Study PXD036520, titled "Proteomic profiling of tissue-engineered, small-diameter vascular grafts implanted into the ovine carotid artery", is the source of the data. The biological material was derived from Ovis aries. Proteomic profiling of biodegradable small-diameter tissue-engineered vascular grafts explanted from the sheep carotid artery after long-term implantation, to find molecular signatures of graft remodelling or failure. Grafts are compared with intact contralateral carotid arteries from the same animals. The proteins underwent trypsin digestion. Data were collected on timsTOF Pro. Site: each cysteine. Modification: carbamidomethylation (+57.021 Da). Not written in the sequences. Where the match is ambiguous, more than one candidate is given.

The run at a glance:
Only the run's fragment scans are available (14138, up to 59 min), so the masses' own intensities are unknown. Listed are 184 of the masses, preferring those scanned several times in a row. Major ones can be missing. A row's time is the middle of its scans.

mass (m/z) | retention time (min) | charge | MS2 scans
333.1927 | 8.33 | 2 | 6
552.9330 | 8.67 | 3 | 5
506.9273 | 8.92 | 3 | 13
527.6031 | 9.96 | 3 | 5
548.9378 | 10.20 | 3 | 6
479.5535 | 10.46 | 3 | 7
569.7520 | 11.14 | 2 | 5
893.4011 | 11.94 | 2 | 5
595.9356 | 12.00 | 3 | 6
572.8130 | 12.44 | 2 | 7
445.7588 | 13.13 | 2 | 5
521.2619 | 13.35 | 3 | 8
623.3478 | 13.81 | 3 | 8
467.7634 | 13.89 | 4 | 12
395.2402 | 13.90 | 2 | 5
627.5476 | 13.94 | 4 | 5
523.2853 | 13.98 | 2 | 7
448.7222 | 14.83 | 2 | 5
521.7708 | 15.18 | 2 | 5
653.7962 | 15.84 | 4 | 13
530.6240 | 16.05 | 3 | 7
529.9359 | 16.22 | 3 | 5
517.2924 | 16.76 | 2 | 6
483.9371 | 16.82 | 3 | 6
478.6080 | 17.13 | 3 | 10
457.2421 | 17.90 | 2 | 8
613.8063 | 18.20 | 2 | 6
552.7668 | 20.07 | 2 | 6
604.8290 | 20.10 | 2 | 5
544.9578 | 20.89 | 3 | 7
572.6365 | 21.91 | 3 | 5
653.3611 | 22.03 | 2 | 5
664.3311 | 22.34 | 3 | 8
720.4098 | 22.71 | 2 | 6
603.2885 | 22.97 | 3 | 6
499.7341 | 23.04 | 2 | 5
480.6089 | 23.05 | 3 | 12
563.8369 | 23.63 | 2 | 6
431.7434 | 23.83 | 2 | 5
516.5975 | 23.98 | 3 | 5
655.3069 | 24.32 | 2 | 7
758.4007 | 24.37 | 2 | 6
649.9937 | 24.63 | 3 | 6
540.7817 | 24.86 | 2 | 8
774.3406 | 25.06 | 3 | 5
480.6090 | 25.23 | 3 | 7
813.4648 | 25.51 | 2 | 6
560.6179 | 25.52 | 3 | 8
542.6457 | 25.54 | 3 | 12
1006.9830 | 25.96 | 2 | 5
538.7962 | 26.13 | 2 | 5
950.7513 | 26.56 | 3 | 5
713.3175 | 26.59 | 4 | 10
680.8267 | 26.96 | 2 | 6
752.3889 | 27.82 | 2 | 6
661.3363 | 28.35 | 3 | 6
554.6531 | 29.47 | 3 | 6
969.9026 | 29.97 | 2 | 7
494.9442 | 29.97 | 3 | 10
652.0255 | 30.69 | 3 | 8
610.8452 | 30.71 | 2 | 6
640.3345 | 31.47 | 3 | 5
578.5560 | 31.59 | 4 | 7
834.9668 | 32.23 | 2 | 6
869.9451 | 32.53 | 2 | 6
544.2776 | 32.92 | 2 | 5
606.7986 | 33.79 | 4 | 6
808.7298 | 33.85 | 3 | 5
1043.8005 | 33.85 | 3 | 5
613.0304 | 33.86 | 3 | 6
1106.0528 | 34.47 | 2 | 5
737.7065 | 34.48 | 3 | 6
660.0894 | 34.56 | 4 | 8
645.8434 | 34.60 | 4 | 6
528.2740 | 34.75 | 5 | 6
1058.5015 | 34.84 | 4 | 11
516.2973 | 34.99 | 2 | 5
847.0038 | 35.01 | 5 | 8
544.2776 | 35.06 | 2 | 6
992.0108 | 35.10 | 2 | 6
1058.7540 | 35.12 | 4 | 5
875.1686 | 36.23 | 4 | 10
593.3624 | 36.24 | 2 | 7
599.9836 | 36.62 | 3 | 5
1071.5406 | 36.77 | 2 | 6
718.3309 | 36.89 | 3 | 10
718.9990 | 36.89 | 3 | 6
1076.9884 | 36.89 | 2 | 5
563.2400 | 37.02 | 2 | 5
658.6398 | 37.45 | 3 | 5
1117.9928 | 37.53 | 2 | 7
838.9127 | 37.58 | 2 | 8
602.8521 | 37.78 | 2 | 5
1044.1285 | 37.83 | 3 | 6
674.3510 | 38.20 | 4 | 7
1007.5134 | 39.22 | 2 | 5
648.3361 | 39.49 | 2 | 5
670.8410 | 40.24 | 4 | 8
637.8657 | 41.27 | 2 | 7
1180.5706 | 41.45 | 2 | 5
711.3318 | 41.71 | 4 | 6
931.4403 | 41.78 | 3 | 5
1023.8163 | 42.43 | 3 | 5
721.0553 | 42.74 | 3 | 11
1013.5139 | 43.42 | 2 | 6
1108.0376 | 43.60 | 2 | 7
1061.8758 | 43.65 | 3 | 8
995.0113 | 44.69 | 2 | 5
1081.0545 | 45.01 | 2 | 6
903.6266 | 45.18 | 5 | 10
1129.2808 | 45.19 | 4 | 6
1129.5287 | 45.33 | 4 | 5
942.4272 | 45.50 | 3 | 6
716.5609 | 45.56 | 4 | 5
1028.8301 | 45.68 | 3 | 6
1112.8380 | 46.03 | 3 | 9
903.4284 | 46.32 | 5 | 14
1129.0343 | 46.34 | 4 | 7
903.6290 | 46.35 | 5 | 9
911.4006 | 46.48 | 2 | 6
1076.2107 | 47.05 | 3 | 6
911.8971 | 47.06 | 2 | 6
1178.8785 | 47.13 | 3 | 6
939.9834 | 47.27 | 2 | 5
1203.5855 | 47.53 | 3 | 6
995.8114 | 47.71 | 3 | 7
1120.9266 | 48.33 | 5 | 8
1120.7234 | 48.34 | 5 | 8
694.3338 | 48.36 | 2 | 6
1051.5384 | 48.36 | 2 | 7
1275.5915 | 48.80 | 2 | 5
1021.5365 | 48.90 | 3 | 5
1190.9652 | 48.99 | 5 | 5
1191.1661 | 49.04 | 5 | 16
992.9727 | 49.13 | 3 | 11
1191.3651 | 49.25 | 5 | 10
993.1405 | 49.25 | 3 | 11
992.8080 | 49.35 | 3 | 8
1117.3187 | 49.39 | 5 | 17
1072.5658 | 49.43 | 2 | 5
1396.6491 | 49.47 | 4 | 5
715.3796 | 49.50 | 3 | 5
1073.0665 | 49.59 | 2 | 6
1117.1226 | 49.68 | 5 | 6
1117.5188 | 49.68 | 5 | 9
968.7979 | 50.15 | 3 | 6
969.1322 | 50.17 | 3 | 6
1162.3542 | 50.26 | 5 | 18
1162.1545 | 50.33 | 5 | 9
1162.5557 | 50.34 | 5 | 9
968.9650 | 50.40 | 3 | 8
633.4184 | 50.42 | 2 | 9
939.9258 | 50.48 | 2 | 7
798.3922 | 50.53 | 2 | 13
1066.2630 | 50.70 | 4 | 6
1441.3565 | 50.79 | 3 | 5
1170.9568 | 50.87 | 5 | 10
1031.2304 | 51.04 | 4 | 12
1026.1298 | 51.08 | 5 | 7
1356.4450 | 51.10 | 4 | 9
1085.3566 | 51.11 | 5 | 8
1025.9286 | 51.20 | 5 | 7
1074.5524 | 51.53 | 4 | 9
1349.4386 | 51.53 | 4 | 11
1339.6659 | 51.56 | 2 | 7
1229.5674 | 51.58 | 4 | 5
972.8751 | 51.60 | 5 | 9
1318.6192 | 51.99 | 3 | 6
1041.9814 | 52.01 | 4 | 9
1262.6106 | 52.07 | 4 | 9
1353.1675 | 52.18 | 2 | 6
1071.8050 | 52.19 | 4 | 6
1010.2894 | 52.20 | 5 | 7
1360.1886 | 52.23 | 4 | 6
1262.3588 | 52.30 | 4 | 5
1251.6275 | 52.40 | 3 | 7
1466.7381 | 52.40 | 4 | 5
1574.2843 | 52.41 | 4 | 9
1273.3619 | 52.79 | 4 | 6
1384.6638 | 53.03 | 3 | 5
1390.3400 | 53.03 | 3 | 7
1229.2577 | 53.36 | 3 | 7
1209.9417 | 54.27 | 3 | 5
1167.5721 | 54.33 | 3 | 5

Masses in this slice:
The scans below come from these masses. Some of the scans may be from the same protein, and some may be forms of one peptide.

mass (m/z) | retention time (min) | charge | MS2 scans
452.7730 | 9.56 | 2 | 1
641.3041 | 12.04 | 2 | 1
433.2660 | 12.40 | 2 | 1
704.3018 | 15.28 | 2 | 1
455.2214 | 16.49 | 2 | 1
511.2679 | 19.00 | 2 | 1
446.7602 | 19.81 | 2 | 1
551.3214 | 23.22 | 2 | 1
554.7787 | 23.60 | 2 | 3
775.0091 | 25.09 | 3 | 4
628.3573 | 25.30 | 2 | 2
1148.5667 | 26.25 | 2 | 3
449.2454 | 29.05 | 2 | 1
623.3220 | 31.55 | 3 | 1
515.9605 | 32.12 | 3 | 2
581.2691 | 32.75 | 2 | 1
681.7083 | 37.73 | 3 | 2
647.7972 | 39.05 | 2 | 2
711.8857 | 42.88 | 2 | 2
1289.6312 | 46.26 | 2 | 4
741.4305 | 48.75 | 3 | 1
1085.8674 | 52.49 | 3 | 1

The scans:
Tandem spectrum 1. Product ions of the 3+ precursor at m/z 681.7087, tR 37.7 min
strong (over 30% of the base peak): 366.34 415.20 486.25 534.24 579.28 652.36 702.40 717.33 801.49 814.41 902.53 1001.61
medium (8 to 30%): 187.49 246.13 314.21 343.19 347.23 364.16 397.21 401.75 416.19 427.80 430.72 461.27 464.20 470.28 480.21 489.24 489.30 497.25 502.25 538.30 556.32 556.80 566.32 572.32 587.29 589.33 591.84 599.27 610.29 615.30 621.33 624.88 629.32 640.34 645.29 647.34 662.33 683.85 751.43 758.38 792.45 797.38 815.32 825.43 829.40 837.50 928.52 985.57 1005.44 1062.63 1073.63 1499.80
Top hit: NVIAETTGGQAVTVLQNTVK (90%)
From: Bcl-2-like protein 15 (JEQ12_000694, A0A6P3DYR4)
Peak annotations: int(TVL) 314.21 | y6-17^2 343.19 | y3 347.23 | y4 461.27 | y5 589.33 | y11-18^2 591.84 | y6 702.40 | y7 801.49 | y8 902.53 | y9 1001.61 | y15-17 1499.80

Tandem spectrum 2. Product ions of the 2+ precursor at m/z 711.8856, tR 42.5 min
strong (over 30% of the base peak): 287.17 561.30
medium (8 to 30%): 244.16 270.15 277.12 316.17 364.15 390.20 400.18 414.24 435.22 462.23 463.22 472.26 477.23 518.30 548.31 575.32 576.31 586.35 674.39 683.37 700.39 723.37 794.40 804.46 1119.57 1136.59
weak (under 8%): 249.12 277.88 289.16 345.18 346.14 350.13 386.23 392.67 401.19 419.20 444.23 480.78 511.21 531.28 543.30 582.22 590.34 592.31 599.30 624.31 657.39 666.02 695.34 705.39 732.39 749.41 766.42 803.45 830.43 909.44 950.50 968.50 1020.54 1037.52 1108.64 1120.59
Top hit: unassigned

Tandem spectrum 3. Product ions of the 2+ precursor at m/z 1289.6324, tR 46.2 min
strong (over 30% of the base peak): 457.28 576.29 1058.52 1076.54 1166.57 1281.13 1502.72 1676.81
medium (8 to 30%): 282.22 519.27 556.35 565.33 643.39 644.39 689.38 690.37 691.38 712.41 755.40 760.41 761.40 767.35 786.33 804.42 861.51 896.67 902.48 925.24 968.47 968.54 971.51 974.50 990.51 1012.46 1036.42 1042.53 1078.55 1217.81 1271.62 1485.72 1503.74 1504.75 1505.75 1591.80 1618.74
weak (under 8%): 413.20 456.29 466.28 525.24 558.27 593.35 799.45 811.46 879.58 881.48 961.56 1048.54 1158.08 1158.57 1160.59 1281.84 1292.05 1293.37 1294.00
Top hit: VFPLVSCVSSPSDENTVALGCLAR (90%)
From: Ig mu chain C region (JEQ12_008126, A0A835ZX73)
Peak annotations: b4 457.28 | y4 519.27 | b5 556.35 | y5 576.29 | b6 643.39 | y6 689.38 | y7 760.41 | b8 902.48 | y18^2 968.47 | b9-18 971.51 | b10-18 1058.52 | b10 1076.54 | y22^2 1166.57 | prec-17^2 1281.13 | y14-17 1485.72 | y14 1502.72 | b15 1618.74 | y16 1676.81

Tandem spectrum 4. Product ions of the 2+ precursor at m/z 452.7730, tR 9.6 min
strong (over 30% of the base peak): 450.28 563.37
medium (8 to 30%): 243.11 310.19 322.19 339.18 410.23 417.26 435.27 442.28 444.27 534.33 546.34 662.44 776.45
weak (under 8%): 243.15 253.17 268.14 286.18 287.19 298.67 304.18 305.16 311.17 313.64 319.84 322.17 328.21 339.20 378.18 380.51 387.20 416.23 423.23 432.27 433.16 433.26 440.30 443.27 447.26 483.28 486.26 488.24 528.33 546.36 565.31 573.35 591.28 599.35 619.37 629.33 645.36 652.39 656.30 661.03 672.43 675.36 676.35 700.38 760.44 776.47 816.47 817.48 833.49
Top hit: AGNVIFRK (99%)
From: 3-oxoacid CoA-transferase 1 (OXCT1, A0AC11D224)
Peak annotations: b3 243.11 | int(FR) 304.18 | y7^2 417.26 | y3-18 432.27 | y3-17 433.26 | y3 450.28 | y4-17 546.34 | y4 563.37 | y5 662.44 | y6 776.47 | y7-17 816.47 | y7 833.49

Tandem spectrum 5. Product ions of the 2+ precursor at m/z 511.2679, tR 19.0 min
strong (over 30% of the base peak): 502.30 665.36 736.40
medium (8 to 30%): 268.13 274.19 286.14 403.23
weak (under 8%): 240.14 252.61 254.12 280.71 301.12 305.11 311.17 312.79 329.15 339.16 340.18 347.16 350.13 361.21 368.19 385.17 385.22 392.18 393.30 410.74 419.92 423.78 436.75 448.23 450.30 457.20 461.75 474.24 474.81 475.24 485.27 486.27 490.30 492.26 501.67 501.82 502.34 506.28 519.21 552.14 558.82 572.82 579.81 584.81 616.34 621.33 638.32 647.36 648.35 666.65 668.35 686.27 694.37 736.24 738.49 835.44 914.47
Top hit: EGVAYVEVR (99%)
From: Adenosine deaminase (JEQ12_004663, A0A6P7EPD6)
Peak annotations: b3-18 268.13 | y2 274.19 | b3 286.14 | b4-18 339.16 | y3-18 385.22 | int(YVE) 392.18 | y3 403.23 | y4-17 485.27 | y4 502.30 | y5 665.36 | y6 736.40

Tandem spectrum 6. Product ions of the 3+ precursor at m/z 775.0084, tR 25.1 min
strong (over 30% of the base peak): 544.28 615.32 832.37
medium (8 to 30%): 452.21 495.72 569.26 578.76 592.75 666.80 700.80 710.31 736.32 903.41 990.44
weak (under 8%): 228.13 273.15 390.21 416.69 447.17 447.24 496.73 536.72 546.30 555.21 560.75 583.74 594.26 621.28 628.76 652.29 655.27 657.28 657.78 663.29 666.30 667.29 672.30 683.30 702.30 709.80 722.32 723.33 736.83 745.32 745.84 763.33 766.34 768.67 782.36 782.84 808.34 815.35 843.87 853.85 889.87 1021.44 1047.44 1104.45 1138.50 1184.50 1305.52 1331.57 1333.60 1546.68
Top hit: AEAGCGASKASTISEEDYFSSR (60%)
From: Family with sequence similarity 83 member D (FAM83D, A0AC11BIQ3), if the peptide is right
Peak annotations: b9^2 416.69 | b10^2 452.21 | b11^2 495.72 | int(EDYF) 555.21 | y12-17^2 702.30 | b16-18^2 766.34 | b9-17 815.35 | b9 832.37 | b10 903.41 | b11 990.44 | y11 1333.60

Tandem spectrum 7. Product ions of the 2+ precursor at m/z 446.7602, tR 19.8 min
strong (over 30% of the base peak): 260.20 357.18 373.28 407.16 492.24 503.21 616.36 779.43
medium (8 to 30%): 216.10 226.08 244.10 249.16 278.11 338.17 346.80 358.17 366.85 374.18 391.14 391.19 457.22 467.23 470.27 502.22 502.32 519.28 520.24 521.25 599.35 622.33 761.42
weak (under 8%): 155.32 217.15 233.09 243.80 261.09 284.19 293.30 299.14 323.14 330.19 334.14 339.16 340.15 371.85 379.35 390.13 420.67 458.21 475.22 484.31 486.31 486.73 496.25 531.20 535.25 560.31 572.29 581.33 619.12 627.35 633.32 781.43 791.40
Top hit: LYNEIIK (98%)
From: Lipase A, lysosomal acid type (LIPA, A0AC11EVR1)
Peak annotations: a2 249.16 | y2 260.20 | int(YN) 278.11 | int(NEI-18) 339.16 | int(NEI) 357.18 | y3 373.28 | b3 391.19 | y4-18 484.31 | a4 492.24 | b4-18 502.22 | y4 502.32 | b4-17 503.21 | b4 520.24 | y5-17 599.35 | y5 616.36 | b5 633.32 | y6-18 761.42 | y6 779.43

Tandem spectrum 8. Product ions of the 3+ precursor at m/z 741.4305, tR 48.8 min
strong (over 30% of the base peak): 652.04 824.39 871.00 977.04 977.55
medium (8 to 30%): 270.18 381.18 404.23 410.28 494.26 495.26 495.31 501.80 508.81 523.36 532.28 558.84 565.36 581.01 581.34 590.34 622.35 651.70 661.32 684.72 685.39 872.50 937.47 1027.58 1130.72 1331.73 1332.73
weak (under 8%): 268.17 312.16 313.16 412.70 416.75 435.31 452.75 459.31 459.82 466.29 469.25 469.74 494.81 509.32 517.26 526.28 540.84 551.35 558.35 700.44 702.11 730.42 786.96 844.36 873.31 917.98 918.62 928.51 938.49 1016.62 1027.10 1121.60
Top hit: AVVPDPALKPLALLYEQAASR (90%)
From: Carbonic anhydrase 2 (CA2, P00922)
Peak annotations: b3 270.18 | int(PDPA) 381.18 | y4 404.23 | y7^2 412.70 | int(PDPAL) 494.26 | y5 532.28 | y18^3 651.70 | y6 661.32 | y19^3 684.72 | y14^2 786.96 | y7 824.39 | y16^2 871.00 | y8 937.47 | y18^2 977.04 | y18^2+i 977.55 | y10 1121.60 | y12 1331.73 | y12+i 1332.73

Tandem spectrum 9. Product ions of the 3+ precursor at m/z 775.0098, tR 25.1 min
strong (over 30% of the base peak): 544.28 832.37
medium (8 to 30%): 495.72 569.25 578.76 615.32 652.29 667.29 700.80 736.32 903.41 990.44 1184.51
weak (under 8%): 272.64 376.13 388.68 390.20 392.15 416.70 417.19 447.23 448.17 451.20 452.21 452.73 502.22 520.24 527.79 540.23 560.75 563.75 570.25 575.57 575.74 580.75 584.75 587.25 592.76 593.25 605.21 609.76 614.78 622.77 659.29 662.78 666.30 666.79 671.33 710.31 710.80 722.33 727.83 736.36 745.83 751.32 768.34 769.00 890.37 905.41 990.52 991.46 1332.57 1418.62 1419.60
Top hit: AEAGCGASKASTISEEDYFSSR (60%)
From: Family with sequence similarity 83 member D (FAM83D, A0AC11BIQ3), if the peptide is right
Peak annotations: b10^2 452.21 | b11^2 495.72 | b9 832.37 | b10 903.41 | b11 990.44

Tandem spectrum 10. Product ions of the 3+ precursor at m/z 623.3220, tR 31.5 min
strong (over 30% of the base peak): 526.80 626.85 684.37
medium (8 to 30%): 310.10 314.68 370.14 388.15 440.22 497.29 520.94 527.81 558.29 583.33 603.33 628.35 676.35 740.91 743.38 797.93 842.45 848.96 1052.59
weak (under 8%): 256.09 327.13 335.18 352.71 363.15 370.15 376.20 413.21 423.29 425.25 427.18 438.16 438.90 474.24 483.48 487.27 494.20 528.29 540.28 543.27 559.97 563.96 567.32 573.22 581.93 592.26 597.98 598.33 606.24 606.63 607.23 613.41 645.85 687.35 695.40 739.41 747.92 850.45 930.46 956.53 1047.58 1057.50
Top hit: unassigned

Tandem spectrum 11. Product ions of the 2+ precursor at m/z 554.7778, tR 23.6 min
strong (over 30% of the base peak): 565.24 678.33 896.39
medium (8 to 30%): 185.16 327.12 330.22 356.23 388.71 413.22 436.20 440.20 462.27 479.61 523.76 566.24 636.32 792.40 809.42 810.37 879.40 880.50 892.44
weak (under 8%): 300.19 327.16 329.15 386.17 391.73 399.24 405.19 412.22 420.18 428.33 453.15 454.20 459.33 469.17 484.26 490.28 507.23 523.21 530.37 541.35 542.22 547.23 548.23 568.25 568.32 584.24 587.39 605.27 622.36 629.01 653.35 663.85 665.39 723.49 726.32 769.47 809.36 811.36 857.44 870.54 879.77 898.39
Top hit: VLSMLETCR (99%)
From: Proteasome 26S subunit, non-ATPase 1 (PSMD1, A0AC11BKH8)
Peak annotations: a2 185.16 | b3 300.19 | y6^2 405.19 | b4-18 413.22 | y3 436.20 | y4-18 547.23 | y4 565.24 | y5 678.33 | y6 809.36 | y7 896.39

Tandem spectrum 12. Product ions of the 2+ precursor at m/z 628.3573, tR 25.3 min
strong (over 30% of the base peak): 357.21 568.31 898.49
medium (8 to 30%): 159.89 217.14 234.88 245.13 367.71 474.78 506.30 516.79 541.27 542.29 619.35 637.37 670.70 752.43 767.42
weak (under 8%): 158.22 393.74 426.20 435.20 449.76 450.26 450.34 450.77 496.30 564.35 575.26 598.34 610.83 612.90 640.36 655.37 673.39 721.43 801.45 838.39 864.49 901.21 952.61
Top hit: IMIPQKTSPLQ (99%)
From: Uncharacterized protein (NIPSNAP2, A0AC11DSR0)
Peak annotations: a2 217.14 | b2 245.13 | y3 357.21 | y8^2 449.76 | b8^2 450.26 | y9^2 506.30 | prec-18^2 619.35 | y6-18 655.37 | y6 673.39 | y7 801.45 | y8 898.49

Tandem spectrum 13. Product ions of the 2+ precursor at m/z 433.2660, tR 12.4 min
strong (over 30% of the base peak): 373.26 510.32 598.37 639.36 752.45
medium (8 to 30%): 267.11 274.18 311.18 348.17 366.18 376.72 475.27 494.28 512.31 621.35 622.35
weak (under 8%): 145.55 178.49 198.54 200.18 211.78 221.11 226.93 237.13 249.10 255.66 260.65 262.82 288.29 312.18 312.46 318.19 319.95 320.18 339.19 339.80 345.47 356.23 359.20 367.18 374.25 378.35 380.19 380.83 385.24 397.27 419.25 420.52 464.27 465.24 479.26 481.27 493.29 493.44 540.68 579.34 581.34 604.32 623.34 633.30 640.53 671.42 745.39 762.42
Top hit: LLEHVVR (98%)
From: Bcl-2-like protein 15 (JEQ12_000694, A0A6P3DYR4)
Peak annotations: int(HV) 237.13 | int(EH-18) 249.10 | y4^2 255.66 | int(EH) 267.11 | y2 274.18 | y5^2 320.18 | y3-17 356.23 | y3 373.26 | y6^2 376.72 | int(LEH) 380.19 | int(EHVV) 465.24 | b4-18 475.27 | int(LEHV) 479.26 | y4-17 493.29 | y4 510.32 | y5-18 621.35 | y5 639.36 | y6 752.45

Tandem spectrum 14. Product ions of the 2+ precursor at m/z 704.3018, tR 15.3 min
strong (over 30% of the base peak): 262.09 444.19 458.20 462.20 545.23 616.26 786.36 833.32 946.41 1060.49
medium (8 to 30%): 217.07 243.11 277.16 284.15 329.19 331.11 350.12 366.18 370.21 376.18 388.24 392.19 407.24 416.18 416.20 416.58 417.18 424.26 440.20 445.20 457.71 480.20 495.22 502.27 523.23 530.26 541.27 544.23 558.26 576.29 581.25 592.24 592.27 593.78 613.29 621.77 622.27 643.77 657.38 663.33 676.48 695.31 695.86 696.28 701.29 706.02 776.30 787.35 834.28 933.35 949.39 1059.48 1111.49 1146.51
Top hit: M[+15.9949]NSLLGCASSQHS (75%)
Peak annotations: y2 243.11 | b2 262.09 | b3-18 331.11 | y4-18 440.20 | b4-18 444.19 | y4 458.20 | b4 462.20 | y5 545.23 | b5-17 558.26 | y12-18^2 621.77 | y12-17^2 622.27 | prec-18^2 695.31 | y7 776.30 | y8 833.32 | y9 946.41 | y10 1059.48 | y11 1146.51

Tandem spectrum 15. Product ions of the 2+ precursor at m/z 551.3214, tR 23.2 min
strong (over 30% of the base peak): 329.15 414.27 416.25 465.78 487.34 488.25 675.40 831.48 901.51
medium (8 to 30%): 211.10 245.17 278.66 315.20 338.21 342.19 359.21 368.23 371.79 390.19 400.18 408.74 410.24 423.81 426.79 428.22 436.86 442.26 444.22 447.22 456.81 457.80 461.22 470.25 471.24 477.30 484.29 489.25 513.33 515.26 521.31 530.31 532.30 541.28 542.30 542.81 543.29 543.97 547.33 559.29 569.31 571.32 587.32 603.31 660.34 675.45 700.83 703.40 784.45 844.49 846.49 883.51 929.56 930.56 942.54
Top hit: TVGTVMVVAPK (90%)
From: Ig mu chain C region (JEQ12_008126, A0A835ZX73)
Peak annotations: y4 414.27 | y9-18^2 442.26 | y5 513.33 | prec-17^2 542.81 | y8 844.49 | y9-18 883.51 | y9 901.51

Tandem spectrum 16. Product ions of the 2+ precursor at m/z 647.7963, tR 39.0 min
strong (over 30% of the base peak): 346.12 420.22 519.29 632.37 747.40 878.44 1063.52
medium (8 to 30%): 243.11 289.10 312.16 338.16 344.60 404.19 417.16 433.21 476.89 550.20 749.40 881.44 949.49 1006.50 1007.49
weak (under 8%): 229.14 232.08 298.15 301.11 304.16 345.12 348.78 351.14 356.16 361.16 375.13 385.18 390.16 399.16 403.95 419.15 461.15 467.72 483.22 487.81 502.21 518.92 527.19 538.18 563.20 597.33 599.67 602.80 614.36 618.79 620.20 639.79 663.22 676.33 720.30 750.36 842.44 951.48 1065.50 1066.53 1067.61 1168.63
Top hit: [+43.0058]-GMGGAMDLVSSAR (90%)
From: 3-oxoacid CoA-transferase 1 (OXCT1, A0AC11D224)
Peak annotations: b2 232.08 | b3 289.10 | b4 346.12 | int(GAMD) 375.13 | b5 417.16 | y4 420.22 | y5 519.29 | y6-18 614.36 | y6 632.37 | b7 663.22 | y7 747.40 | y8 878.44 | y9 949.49 | y10 1006.50 | y11 1063.52

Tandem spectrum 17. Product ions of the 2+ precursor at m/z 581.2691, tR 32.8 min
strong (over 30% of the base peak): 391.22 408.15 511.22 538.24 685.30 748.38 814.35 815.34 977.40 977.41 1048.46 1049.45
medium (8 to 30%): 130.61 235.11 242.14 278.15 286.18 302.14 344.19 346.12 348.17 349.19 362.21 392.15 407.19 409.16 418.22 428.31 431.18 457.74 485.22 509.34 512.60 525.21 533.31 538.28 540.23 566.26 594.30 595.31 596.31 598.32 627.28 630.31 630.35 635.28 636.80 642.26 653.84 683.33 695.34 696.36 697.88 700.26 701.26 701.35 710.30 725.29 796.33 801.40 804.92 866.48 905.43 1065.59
Top hit: IAYEFMEMK (99%)
From: Adenosine deaminase (JEQ12_004663, A0A6P7EPD6)
Peak annotations: y2 278.15 | y3 407.19 | int(EFM) 408.15 | int(AYEF) 511.22 | y4 538.24 | y5 685.30 | y6-18 796.33 | y6 814.35 | y7 977.41 | y8 1048.46

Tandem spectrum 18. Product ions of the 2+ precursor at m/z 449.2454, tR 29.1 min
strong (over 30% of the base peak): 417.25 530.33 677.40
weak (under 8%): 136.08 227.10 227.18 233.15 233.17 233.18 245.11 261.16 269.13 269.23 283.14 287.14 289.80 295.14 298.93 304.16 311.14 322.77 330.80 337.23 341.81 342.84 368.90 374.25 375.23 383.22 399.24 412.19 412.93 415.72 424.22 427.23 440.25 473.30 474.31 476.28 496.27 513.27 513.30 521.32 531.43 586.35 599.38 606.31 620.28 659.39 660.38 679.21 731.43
Top hit: GYFLIER (99%)
From: Pro-cathepsin H (JEQ12_007777, A0A836CT60)
Peak annotations: Y immonium 136.08 | int(FL-28) 233.17 | int(FL) 261.16 | int(YF-28) 283.14 | y2-17 287.14 | y2 304.16 | int(YF) 311.14 | int(FLI) 374.25 | y3-18 399.24 | y3 417.25 | int(YFL) 424.22 | y4-17 513.30 | y4 530.33 | y5-18 659.39 | y5-17 660.38 | y5 677.40

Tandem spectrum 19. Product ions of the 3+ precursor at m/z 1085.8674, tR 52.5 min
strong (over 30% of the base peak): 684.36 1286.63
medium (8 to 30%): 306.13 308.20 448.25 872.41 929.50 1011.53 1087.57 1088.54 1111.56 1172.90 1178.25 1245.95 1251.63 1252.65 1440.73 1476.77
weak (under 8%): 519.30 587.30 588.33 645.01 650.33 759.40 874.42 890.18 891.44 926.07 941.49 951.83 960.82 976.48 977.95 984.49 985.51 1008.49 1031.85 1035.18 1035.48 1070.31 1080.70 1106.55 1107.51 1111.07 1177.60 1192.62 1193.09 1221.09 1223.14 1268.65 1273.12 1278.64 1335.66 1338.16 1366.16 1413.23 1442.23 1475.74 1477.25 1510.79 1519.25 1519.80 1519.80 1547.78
Top hit: SSFLPEDEKKELLDLLYEAYGMPPLASAE (90%)
From: Adenosine deaminase (JEQ12_004663, A0A6P7EPD6)
Peak annotations: y3 306.13 | int(PPL) 308.20 | y6 587.30 | y7 684.36 | y9 872.41 | b16^2 929.50 | y10 1035.48 | b19^2 1111.07 | b19^2+i 1111.56 | b20^2 1192.62 | b21^2 1221.09 | b22^2 1286.63 | b26^2 1475.74 | b27^2 1519.25

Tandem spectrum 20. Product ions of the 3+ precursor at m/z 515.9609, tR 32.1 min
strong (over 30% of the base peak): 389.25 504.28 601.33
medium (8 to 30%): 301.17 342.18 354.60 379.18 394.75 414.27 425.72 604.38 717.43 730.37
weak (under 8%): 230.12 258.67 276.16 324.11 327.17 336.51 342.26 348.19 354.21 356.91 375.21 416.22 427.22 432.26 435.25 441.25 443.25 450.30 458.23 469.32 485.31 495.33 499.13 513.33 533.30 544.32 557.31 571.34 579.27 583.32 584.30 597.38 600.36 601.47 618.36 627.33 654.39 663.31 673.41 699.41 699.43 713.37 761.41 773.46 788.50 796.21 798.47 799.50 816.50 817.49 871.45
Top hit: ALKTVFGVEPDLTR (99%)
From: Cytosolic non-specific dipeptidase (JEQ12_011836, A0A835ZNK0)
Peak annotations: y2 276.16 | y5^2 301.17 | y3 389.25 | b4 414.27 | int(PDLT) 427.22 | b5-18 495.33 | y4 504.28 | b5 513.33 | y5-18 583.32 | y5-17 584.30 | y5 601.33 | b12-17^2 627.33 | b7-18 699.43 | b7 717.43 | y6 730.37 | a8 788.50 | b8-18 798.47 | b8 816.50

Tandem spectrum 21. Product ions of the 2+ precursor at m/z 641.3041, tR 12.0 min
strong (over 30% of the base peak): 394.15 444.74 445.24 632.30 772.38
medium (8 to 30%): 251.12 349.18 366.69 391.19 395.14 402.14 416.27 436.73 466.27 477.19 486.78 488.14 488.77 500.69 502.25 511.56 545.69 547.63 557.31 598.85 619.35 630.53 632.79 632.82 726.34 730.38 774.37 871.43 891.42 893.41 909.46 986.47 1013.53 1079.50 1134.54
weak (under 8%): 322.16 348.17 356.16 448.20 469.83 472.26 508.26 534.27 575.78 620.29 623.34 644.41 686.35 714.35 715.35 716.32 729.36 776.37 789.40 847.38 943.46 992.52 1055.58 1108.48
Top hit: MFDVGGQRSER (99%)
From: G protein subunit alpha i2 (GNAI2, A0AC11BRM8)
Peak annotations: a2 251.12 | y6^2 366.69 | y3 391.19 | b3 394.15 | y8^2 444.74 | y9^2 502.25 | y10^2 575.78 | prec-18^2 632.30 | prec-17^2 632.79 | y6-17 715.35 | y7-17 772.38 | y7 789.40 | y8-17 871.43 | b8 891.42 | y9-17 986.47

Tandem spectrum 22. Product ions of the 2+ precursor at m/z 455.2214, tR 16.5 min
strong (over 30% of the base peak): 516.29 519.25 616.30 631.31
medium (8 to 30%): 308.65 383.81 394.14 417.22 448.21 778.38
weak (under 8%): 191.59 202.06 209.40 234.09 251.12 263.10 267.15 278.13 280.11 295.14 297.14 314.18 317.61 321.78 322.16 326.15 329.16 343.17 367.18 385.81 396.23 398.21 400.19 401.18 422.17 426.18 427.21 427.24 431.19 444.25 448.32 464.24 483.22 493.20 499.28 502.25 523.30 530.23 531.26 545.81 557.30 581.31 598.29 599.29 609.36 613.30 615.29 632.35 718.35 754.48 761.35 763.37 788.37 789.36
Top hit: MFDVGGQR (90%)
From: G protein subunit alpha i2 (GNAI2, A0AC11BRM8)
Peak annotations: y3-17 343.17 | b3 394.14 | y4-17 400.19 | y4 417.22 | y5 516.29 | y6-18 613.30 | y6 631.31 | y7-17 761.35 | y7 778.38
Likely interfering peptide: FFPASADR/2 at m/z 455.72, with b2 295.14 | y4 448.21 | y5 519.25 | y6 616.30 | y7 763.37

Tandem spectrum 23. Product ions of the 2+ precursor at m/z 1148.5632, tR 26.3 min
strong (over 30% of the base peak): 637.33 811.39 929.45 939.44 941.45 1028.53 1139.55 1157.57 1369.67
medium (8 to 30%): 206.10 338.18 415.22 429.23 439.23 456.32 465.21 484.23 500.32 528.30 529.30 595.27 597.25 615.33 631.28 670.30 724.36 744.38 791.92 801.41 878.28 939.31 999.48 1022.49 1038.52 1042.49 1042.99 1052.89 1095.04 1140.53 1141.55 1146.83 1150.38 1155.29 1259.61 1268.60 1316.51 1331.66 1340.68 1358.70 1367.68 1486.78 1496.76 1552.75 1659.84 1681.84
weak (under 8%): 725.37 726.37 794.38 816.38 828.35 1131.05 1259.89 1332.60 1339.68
Top hit: IVSDISEGQVETVQSSPTTYR (99%)
From: Ig mu chain C region (JEQ12_008126, A0A835ZX73)
Peak annotations: y2 338.18 | b4 415.22 | int(VETV) 429.23 | y3 439.23 | b5 528.30 | b6 615.33 | y5 637.33 | y6 724.36 | b7-18 726.37 | b7 744.38 | y7-17 794.38 | b8 801.41 | y7 811.39 | b9 929.45 | y8 939.44 | y17^2 941.45 | b10 1028.53 | y9 1038.52 | y19^2 1042.49 | y19^2+i 1042.99 | y10 1139.55 | b11-17 1140.53 | b11 1157.57 | y11 1268.60 | b13-18 1339.68 | b13-17 1340.68 | y12 1367.68 | y14 1552.75 | b16 1659.84

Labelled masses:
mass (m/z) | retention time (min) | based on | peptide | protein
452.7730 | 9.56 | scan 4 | AGNVIFRK | OXCT1
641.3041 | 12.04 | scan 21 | MFDVGGQRSER | GNAI2
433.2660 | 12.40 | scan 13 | LLEHVVR | Bcl-2-like protein 15 (A0A6P3DYR4)
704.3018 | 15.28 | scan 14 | M[+15.9949]NSLLGCASSQHS (uncertain) | -
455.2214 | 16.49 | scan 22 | MFDVGGQR | GNAI2
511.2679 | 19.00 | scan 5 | EGVAYVEVR | Adenosine deaminase (A0A6P7EPD6)
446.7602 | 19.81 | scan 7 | LYNEIIK | LIPA
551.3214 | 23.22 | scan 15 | TVGTVMVVAPK | Ig mu chain C region (A0A835ZX73)
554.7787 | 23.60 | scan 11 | VLSMLETCR | PSMD1
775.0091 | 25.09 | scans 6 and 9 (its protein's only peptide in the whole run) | AEAGCGASKASTISEEDYFSSR (uncertain) | FAM83D, if the peptide is right (rests on one peptide)
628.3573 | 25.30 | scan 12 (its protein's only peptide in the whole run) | IMIPQKTSPLQ | NIPSNAP2 (rests on one peptide)
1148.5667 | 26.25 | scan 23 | IVSDISEGQVETVQSSPTTYR | Ig mu chain C region (A0A835ZX73)
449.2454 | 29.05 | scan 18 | GYFLIER | Pro-cathepsin H (A0A836CT60)
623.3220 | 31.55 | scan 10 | unlabelled | -
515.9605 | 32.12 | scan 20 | ALKTVFGVEPDLTR | Cytosolic non-specific dipeptidase (A0A835ZNK0)
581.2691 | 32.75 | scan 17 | IAYEFMEMK | Adenosine deaminase (A0A6P7EPD6)
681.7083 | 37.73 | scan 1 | NVIAETTGGQAVTVLQNTVK | Bcl-2-like protein 15 (A0A6P3DYR4)
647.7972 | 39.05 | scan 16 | [+43.0058]-GMGGAMDLVSSAR | OXCT1
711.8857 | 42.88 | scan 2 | unlabelled | -
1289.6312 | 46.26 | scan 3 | VFPLVSCVSSPSDENTVALGCLAR | Ig mu chain C region (A0A835ZX73)
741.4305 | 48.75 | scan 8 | AVVPDPALKPLALLYEQAASR | CA2
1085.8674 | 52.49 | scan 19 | SSFLPEDEKKELLDLLYEAYGMPPLASAE | Adenosine deaminase (A0A6P7EPD6)

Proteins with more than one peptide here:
- Scans 1 and 13: 2 peptides of Bcl-2-like protein 15 (JEQ12_000694, A0A6P3DYR4). These scans cover residues 74-93 and 119-125 of its 163 residues.
- Scans 3, 15 and 23: 3 peptides of Ig mu chain C region (JEQ12_008126, A0A835ZX73). These scans cover residues 70-93, 161-171 and 222-242 of its 1396 residues.
- Scans 4 and 16: 2 peptides of 3-oxoacid CoA-transferase 1 (OXCT1, A0AC11D224). These scans cover residues 226-233 and 430-442 of its 528 residues.
- Scans 5, 17 and 19: 3 peptides of Adenosine deaminase (JEQ12_004663, A0A6P7EPD6). These scans cover residues 82-90, 93-101 and 332-360 of its 360 residues.
- Scans 21 and 22: 2 peptides of G protein subunit alpha i2 (GNAI2, A0AC11BRM8). These scans cover residues 280-290 of its 436 residues.